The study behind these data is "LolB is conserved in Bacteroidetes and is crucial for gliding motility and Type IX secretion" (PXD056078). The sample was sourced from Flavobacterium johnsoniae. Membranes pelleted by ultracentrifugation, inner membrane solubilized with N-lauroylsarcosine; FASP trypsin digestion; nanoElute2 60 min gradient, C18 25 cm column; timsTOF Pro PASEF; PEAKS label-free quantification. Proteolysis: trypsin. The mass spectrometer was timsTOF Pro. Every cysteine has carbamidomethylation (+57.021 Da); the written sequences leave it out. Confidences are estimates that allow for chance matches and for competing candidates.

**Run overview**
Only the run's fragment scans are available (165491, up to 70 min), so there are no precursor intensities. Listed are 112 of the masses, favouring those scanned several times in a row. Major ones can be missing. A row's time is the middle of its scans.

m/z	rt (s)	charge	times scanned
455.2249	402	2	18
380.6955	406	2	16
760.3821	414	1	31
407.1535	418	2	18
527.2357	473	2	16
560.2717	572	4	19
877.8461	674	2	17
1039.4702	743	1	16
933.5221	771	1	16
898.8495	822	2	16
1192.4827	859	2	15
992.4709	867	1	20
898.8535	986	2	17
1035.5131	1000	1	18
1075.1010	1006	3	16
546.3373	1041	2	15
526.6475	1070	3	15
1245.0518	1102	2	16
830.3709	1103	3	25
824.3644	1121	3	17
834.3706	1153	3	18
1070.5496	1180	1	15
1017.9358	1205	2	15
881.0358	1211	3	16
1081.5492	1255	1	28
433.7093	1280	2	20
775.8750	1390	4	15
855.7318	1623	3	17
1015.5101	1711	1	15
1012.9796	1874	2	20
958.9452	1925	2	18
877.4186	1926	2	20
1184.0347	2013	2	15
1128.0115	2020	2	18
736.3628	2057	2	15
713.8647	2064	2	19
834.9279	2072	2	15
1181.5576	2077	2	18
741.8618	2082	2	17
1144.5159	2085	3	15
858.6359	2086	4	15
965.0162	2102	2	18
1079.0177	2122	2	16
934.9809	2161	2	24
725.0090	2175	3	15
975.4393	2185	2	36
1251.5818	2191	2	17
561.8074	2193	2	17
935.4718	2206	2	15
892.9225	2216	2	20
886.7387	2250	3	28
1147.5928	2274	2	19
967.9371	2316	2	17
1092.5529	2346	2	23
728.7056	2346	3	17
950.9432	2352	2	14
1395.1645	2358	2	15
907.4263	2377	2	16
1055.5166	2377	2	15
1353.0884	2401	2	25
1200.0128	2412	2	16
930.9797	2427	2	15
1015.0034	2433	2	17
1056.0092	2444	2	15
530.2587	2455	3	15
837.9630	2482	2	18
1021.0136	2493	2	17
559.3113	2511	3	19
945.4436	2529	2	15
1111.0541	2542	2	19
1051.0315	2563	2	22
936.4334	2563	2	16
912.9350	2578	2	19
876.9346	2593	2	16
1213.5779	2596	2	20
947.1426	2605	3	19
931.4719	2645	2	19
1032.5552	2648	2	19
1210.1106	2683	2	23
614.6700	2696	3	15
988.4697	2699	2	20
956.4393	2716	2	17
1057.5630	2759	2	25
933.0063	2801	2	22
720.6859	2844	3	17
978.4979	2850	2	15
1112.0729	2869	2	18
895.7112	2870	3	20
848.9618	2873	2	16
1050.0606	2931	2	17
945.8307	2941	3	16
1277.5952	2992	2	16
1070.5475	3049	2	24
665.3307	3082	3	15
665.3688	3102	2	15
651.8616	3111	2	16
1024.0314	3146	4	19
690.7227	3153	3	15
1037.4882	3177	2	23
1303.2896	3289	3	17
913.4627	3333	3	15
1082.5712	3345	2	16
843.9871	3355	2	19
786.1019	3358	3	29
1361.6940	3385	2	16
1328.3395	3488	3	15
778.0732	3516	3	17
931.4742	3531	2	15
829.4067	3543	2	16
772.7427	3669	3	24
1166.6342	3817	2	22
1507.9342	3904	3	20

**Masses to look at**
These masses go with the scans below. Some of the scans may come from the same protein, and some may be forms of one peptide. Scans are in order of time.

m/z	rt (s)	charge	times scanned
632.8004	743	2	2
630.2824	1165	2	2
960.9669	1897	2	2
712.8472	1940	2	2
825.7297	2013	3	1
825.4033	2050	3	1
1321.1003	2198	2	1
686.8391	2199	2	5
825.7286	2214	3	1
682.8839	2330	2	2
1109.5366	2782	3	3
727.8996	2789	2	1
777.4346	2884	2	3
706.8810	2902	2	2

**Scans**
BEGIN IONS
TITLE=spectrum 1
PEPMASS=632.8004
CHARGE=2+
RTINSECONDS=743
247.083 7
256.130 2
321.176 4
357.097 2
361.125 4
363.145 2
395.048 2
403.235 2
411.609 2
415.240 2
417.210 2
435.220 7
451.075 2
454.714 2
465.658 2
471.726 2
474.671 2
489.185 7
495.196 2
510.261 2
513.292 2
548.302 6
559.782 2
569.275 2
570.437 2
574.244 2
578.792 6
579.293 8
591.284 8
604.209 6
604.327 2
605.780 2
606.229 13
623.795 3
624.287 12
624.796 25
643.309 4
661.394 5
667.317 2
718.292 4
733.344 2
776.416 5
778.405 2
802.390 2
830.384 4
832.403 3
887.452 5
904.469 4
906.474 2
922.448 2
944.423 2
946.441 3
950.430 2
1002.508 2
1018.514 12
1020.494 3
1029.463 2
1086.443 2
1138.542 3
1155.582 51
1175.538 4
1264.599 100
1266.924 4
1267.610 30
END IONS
Assigned peaks: none made
Match: none found

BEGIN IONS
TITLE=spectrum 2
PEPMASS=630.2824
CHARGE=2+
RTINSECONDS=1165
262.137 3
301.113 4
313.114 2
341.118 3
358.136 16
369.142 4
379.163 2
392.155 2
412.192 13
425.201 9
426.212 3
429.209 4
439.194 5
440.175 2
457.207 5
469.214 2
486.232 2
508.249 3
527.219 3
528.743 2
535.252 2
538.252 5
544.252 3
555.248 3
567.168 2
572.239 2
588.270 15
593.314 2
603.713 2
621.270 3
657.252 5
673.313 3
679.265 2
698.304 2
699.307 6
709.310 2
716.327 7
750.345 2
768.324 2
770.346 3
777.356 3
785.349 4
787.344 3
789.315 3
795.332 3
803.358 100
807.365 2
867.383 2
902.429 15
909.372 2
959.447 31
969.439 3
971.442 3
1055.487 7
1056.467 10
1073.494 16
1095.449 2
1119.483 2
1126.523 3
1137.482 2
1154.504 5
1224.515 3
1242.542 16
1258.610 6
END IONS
Assigned peaks: 262.137 (y2); 301.113 (b3); 358.136 (b4); 379.163 (internal-SQY); 425.201 (y3); 429.209 (a5); 439.194 (b5-H2O); 440.175 (b5-NH3); 457.207 (b5); 527.219 (b6-NH3); 528.743 (y9-NH3(2+)); 588.270 (y4); 621.270 (precursor-H2O(2+)); 698.304 (y5-H2O); 699.307 (y5-NH3); 716.327 (y5); 785.349 (y6-H2O); 803.358 (y6); 902.429 (y7); 959.447 (y8); 1055.487 (y9-H2O); 1056.467 (y9-NH3); 1073.494 (y9); 1095.449 (b10-H2O); 1126.523 (y10-H2O)
Match: DANGVSQYYDK
P(correct): 99%
Next best: none found
Protein: SusC-like TonB-dependent receptor (Fjoh_3127, A5FF77)

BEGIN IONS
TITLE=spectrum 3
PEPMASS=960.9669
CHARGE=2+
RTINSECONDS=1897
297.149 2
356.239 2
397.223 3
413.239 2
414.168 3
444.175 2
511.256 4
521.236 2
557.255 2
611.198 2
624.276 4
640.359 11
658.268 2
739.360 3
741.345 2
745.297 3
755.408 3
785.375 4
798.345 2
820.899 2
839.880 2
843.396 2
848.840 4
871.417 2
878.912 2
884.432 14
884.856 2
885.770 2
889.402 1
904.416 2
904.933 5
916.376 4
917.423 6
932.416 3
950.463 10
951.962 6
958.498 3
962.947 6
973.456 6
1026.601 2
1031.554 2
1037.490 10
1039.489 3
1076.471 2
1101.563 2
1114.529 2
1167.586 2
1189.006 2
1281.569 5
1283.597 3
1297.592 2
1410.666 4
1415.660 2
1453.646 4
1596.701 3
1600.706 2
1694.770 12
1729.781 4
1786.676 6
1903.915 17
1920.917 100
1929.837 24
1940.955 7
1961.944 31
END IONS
Assigned peaks: 444.175 (internal-AQDE); 511.256 (y4); 640.359 (b6); 739.360 (y6); 755.408 (b7); 798.345 (y14(2+)); 884.432 (b8); 904.416 (y16(2+)); 950.463 (y8); 951.962 (precursor-H2O(2+)); 1037.490 (y9); 1281.569 (y11); 1297.592 (b12); 1410.666 (b13); 1694.770 (y15); 1920.917 (precursor)
Match: ILVDAQDESPNDLNSYK
P(correct): 99%
Next best: none found
Protein: SusC-like TonB-dependent receptor (Fjoh_3127, A5FF77)

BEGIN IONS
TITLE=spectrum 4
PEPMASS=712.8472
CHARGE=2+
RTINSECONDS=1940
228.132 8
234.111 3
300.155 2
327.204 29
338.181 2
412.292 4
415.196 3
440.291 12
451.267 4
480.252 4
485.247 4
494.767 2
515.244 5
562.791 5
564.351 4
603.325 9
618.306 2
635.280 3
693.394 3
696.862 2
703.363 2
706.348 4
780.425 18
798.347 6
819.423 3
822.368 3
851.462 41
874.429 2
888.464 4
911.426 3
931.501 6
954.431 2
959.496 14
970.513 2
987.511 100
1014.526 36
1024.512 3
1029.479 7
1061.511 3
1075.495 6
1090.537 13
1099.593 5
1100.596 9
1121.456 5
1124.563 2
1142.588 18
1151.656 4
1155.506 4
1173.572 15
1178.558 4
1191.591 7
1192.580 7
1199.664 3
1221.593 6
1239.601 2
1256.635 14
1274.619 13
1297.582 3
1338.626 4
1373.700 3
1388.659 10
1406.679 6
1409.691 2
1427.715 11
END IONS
Assigned peaks: 234.111 (y2); 300.155 (b3); 480.252 (b9(2+)); 603.325 (b5); 822.368 (y8); 888.464 (b8); 931.501 (a9); 959.496 (b9); 1090.537 (b10); 1173.572 (b11-H2O); 1191.591 (b11); 1221.593 (y11-NH3); 1274.619 (b12-H2O)
Match: ADLFRPSTAMTTN
P(correct): 99%
Next best: none found
Protein: SusC-like TonB-dependent receptor (Fjoh_3127, A5FF77)

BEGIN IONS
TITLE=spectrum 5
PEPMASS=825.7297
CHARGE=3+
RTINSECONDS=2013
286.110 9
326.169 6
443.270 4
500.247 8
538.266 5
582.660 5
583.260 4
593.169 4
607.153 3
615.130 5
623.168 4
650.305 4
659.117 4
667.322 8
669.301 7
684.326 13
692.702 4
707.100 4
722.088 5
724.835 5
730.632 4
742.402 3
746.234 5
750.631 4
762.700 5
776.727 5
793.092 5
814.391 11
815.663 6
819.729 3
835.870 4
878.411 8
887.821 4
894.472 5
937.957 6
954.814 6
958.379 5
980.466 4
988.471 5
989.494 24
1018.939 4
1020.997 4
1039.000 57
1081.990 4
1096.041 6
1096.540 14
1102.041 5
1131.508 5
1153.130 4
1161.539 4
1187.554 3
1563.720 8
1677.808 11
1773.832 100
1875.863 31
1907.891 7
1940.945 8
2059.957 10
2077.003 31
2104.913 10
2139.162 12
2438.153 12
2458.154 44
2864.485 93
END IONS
Assigned peaks: 286.110 (b3); 326.169 (internal-PLN(+0.98)); 443.270 (y4); 500.247 (b5); 684.326 (b7-H2O); 724.835 (y13(2+)); 819.729 (precursor-H2O(3+)); 878.411 (y16-H2O(2+)); 894.472 (b9-H2O); 937.957 (y17(2+)); 988.471 (y18(2+)); 1039.000 (y19(2+)); 1563.720 (y14); 1773.832 (y16); 2059.957 (y19-NH3); 2077.003 (y19)
Match: NGNLTTTPLN(+0.98)GVDYHYVGDAQPK
P(correct): 85%
Next best: none found
Protein: SusC-like TonB-dependent receptor (Fjoh_3127, A5FF77)

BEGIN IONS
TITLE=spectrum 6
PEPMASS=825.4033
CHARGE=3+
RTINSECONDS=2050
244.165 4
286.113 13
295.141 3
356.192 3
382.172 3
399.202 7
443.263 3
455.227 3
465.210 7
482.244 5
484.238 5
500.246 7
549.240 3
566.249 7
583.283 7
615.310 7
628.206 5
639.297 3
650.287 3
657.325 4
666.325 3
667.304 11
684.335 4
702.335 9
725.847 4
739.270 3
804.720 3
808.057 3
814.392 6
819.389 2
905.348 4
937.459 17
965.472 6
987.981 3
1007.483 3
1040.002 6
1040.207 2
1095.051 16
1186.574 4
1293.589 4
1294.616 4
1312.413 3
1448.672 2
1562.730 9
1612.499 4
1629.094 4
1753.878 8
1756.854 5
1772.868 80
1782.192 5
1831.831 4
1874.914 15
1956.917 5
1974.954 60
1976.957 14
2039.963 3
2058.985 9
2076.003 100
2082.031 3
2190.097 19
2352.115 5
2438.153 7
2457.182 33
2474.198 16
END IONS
Against scan 5, this peptide measures about 0.98 Da lighter. Shared peaks include scan 5's b3, b5 and y4. Moved by the same mass, divided by the ion's charge: that scan's y14 to 1562.730, y16 to 1772.868, y17(2+) to 937.459, y18(2+) to 987.981, y19 to 2076.003.
Assigned peaks: 244.165 (y2); 286.113 (b3); 382.172 (b4-NH3); 399.202 (b4); 443.263 (y4); 482.244 (b5-H2O); 500.246 (b5); 583.283 (b6-H2O); 615.310 (y6); 684.335 (b7-H2O); 702.335 (b7); 819.389 (precursor-H2O(3+)); 937.459 (y17(2+)); 987.981 (y18(2+)); 1007.483 (b19-H2O(2+)); 1095.051 (y20(2+)); 1448.672 (y13); 1562.730 (y14); 1772.868 (y16); 1956.917 (y18-H2O); 1974.954 (y18); 2058.985 (y19-NH3); 2076.003 (y19); 2474.198 (precursor)
Match: NGNLTTTPLNGVDYHYVGDAQPK
P(correct): 90%
Next best: none found
Protein: SusC-like TonB-dependent receptor (Fjoh_3127, A5FF77)

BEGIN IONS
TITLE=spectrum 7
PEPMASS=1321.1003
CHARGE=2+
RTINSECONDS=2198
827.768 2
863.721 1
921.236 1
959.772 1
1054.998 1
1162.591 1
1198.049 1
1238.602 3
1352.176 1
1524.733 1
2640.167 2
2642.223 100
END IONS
Assigned peaks: none made
Match: unidentified

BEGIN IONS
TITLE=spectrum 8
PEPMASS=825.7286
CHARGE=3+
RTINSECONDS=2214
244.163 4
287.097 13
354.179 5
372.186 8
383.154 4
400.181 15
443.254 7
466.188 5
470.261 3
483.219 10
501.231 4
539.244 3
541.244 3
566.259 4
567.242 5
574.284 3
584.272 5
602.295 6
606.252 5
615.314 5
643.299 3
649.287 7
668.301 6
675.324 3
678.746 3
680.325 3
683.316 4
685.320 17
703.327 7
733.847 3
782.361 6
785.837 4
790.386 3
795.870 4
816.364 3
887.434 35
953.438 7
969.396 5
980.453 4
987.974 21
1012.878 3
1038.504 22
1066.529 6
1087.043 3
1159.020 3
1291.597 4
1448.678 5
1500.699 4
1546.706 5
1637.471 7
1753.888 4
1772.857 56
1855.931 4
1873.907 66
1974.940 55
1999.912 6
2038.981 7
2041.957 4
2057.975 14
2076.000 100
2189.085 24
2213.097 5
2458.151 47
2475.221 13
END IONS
Against scan 6, the neutral mass is about 0.98 Da heavier. Shared peaks include scan 6's y2, y4, y6, y13, y16, y18, y18(2+) and y19. Shifted by that mass: that scan's b3 to 287.097, b4 to 400.181, b5 to 501.231, b7 to 703.327.
Assigned peaks: 244.163 (y2); 287.097 (b3); 372.186 (a4); 383.154 (b4-NH3); 400.181 (b4); 443.254 (y4); 483.219 (b5-H2O); 501.231 (b5); 584.272 (b6-H2O); 615.314 (y6); 685.320 (b7-H2O); 703.327 (b7); 782.361 (b8-H2O); 987.974 (y18(2+)); 1038.504 (y19(2+)); 1066.529 (b11-H2O); 1448.678 (y13); 1772.857 (y16); 1873.907 (y17); 1974.940 (y18); 2057.975 (y19-H2O); 2076.000 (y19); 2189.085 (y20)
Match: N(+0.98)GNLTTTPLNGVDYHYVGDAQPK
P(correct): 70%
Next best: NGN(+0.98)LTTTPLNGVDYHYVGDAQPK, 15%
Positional isomers that this scan does not fully resolve.
Protein: SusC-like TonB-dependent receptor (Fjoh_3127, A5FF77)

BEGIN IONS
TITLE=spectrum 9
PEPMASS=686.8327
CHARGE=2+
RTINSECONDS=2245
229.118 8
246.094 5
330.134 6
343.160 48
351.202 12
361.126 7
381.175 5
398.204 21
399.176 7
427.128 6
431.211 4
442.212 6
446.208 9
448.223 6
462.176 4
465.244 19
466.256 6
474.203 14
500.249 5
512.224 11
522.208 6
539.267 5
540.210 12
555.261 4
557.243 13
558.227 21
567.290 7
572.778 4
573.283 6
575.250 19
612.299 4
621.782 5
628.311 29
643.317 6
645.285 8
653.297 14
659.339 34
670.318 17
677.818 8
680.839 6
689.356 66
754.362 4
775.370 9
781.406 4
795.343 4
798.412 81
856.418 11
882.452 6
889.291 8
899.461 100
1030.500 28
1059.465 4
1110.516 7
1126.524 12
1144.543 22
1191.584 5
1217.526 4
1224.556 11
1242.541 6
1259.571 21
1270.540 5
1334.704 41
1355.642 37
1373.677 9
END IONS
Assigned peaks: 229.118 (b2); 343.160 (b3); 351.202 (y3); 446.208 (a4); 448.223 (y4-NH3); 465.244 (y4); 474.203 (b4); 557.243 (b5-H2O); 558.227 (b5-NH3); 572.778 (y10(2+)); 575.250 (b5); 621.782 (y11-NH3(2+)); 628.311 (y5); 670.318 (b6-H2O); 677.818 (precursor-H2O(2+)); 798.412 (y7); 899.461 (y8); 1030.500 (y9); 1126.524 (y10-H2O); 1144.543 (y10); 1242.541 (y11-NH3); 1259.571 (y11)
Match: LDNMTLGYNFGK
P(correct): 99%
Next best: none found
Protein: SusC-like TonB-dependent receptor (Fjoh_3127, A5FF77)

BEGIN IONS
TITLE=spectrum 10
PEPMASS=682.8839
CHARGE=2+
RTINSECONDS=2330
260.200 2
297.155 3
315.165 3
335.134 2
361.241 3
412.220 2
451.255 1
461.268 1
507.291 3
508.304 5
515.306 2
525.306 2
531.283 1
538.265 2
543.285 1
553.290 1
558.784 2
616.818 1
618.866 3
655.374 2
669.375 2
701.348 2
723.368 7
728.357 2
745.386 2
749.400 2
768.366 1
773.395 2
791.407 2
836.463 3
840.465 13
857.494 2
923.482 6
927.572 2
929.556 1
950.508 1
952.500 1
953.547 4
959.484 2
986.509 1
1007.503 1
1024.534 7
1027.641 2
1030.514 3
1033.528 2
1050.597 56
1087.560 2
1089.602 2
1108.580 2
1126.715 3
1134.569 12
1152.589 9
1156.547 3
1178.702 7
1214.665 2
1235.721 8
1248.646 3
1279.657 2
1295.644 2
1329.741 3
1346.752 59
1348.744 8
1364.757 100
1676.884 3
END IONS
Assigned peaks: 260.200 (y2); 297.155 (b3-H2O); 315.165 (b3); 361.241 (y3); 412.220 (b4); 507.291 (b5-H2O); 508.304 (y4); 525.306 (b5); 553.290 (b10(2+)); 655.374 (y5); 840.465 (y7); 953.547 (y8); 986.509 (b9-H2O); 1050.597 (y9); 1087.560 (b10-H2O); 1178.702 (y10); 1235.721 (y11); 1364.757 (precursor)
Match: EGKPLGQFFTLK
P(correct): 99%
Next best: none found
Protein: SusC-like TonB-dependent receptor (Fjoh_3127, A5FF77)

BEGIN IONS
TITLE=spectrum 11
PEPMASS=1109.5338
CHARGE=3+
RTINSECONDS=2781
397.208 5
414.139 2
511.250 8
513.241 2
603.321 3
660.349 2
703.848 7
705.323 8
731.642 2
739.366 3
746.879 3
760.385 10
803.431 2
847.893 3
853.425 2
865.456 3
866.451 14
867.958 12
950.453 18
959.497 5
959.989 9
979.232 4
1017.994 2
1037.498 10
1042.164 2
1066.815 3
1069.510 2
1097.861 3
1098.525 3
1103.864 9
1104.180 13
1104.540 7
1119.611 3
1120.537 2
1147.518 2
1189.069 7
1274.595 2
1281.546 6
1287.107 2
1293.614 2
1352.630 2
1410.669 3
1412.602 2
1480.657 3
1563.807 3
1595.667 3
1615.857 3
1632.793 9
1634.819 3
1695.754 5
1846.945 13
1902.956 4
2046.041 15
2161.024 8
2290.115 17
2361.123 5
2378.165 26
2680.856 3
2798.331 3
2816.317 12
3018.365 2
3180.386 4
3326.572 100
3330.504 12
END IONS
Against scan 3, the neutral mass is about 1405.66 Da heavier. Recurring here: that scan's y4, y6, y8, y9 and y11. Moved by the same mass: scan 3's b6 to 2046.041 (b19 here), b7 to 2161.024 (b20 here), b8 to 2290.115 (b21 here), b13 to 2816.317 (b26 here).
Assigned peaks: 397.208 (y3); 511.250 (y4); 603.321 (b5); 703.848 (b13(2+)); 705.323 (y12(2+)); 739.366 (y6); 760.385 (b14(2+)); 847.893 (y15(2+)); 866.451 (b16(2+)); 950.453 (y8); 959.497 (b9); 1017.994 (y18(2+)); 1037.498 (y9); 1103.864 (precursor-NH3(3+)); 1189.069 (b22(2+)); 1274.595 (b12-H2O); 1281.546 (y11); 1480.657 (y13); 1595.667 (y14); 1846.945 (b17); 2046.041 (b19); 2161.024 (b20); 2290.115 (b21); 2798.331 (b26-H2O); 2816.317 (b26); 3326.572 (precursor)
Match: ADLFRPSTAMTTNILVDAQDESPNDLNSYK
P(correct): 99%
Next best: none found
Protein: SusC-like TonB-dependent receptor (Fjoh_3127, A5FF77)

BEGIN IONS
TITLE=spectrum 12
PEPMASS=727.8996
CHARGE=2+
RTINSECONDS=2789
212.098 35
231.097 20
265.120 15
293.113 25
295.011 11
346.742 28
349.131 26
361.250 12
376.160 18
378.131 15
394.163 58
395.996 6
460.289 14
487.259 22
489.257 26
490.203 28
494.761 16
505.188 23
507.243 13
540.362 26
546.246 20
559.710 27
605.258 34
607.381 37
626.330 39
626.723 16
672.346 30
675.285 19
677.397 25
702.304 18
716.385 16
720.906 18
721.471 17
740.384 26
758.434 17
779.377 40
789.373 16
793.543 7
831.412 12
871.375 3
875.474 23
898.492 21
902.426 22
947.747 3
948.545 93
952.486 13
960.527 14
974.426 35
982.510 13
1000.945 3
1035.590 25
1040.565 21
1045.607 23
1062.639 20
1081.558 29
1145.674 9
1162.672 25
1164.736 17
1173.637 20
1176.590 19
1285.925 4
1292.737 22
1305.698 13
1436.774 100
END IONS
Assigned peaks: 265.120 (a2); 293.113 (b2); 361.250 (y3); 394.163 (b3); 507.243 (b4); 607.381 (y5); 948.545 (y8); 1145.674 (y10-NH3); 1162.672 (y10)
Match: YETINNLFVITK
P(correct): 50%
Next best: none found
Protein: SusC-like TonB-dependent receptor (Fjoh_3127, A5FF77), if the peptide is right

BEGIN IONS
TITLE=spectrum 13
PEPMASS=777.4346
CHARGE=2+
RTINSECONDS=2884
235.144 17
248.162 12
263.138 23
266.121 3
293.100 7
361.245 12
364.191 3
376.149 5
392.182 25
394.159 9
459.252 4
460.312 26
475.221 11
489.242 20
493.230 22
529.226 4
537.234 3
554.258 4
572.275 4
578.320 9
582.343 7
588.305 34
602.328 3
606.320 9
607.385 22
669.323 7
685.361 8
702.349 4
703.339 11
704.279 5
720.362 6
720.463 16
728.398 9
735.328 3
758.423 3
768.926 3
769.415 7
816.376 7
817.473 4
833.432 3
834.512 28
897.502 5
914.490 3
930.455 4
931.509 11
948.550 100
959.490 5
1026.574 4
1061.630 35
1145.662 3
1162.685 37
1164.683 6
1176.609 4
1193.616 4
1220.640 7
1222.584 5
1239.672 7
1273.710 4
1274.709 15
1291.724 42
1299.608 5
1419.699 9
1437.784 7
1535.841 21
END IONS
Assigned peaks: 235.144 (a2); 248.162 (y2); 263.138 (b2); 361.245 (y3); 364.191 (a3); 376.149 (internal-YET-H2O); 392.182 (b3); 394.159 (internal-YET); 460.312 (y4); 475.221 (b4-H2O); 493.230 (b4); 578.320 (a5); 588.305 (b5-H2O); 606.320 (b5); 607.385 (y5); 702.349 (b6-H2O); 703.339 (b6-NH3); 720.362 (b6); 720.463 (y6); 768.926 (precursor-NH3(2+)); 816.376 (b7-H2O); 817.473 (y7-NH3); 834.512 (y7); 930.455 (b8-NH3); 931.509 (y8-NH3); 948.550 (y8); 1061.630 (y9); 1145.662 (y10-NH3); 1162.685 (y10); 1176.609 (b10-NH3); 1193.616 (b10); 1273.710 (y11-H2O); 1274.709 (y11-NH3); 1291.724 (y11); 1437.784 (y12-NH3)
Match: VYETINNLFVITK
P(correct): 99%
Next best: none found
Protein: SusC-like TonB-dependent receptor (Fjoh_3127, A5FF77)

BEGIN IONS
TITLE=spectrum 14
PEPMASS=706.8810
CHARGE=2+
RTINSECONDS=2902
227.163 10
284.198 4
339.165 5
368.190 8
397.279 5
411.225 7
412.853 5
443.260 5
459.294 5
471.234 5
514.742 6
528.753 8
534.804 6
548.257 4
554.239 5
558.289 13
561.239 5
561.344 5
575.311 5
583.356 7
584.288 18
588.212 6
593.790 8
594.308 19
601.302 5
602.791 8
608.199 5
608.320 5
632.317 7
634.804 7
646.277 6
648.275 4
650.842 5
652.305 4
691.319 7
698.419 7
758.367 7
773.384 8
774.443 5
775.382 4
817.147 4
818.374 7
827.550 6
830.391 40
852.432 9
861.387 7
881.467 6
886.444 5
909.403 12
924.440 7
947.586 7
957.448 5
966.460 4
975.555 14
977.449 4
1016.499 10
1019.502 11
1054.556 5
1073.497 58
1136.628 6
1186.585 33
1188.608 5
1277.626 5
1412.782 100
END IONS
Assigned peaks: 284.198 (internal-LLG); 397.279 (b4); 411.225 (y3); 528.753 (y9-NH3(2+)); 558.289 (y4); 583.356 (b5); 593.790 (y10(2+)); 773.384 (y6); 830.391 (y7); 1016.499 (y8); 1073.497 (y9); 1186.585 (y10)
Match: LLLGWGNTFTYK
P(correct): 99%
Next best: none found
Protein: SusC-like TonB-dependent receptor (Fjoh_3127, A5FF77)

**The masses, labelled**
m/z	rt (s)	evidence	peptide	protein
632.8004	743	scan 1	unknown	-
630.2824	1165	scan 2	DANGVSQYYDK	SusC-like TonB-dependent receptor (A5FF77)
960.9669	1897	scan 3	ILVDAQDESPNDLNSYK	SusC-like TonB-dependent receptor (A5FF77)
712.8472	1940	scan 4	ADLFRPSTAMTTN	SusC-like TonB-dependent receptor (A5FF77)
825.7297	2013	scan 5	NGNLTTTPLN(+0.98)GVDYHYVGDAQPK	SusC-like TonB-dependent receptor (A5FF77)
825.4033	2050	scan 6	NGNLTTTPLNGVDYHYVGDAQPK	SusC-like TonB-dependent receptor (A5FF77)
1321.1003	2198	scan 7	unknown	-
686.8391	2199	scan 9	LDNMTLGYNFGK	SusC-like TonB-dependent receptor (A5FF77)
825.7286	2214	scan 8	N(+0.98)GNLTTTPLNGVDYHYVGDAQPK (site uncertain)	SusC-like TonB-dependent receptor (A5FF77)
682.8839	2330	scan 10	EGKPLGQFFTLK	SusC-like TonB-dependent receptor (A5FF77)
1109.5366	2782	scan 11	ADLFRPSTAMTTNILVDAQDESPNDLNSYK	SusC-like TonB-dependent receptor (A5FF77)
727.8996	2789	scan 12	YETINNLFVITK (uncertain)	SusC-like TonB-dependent receptor (A5FF77), if the peptide is right
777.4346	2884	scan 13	VYETINNLFVITK	SusC-like TonB-dependent receptor (A5FF77)
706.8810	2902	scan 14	LLLGWGNTFTYK	SusC-like TonB-dependent receptor (A5FF77)

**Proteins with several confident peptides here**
- Scans 2, 3, 4, 5, 6, 8, 9, 10, 11, 13 and 14: 9 peptides of SusC-like TonB-dependent receptor (Fjoh_3127, A5FF77). These scans cover residues 807-818, 823-868, 890-919, 933-944 and 954-966 of its 1003 residues. Scan 12 may belong here too.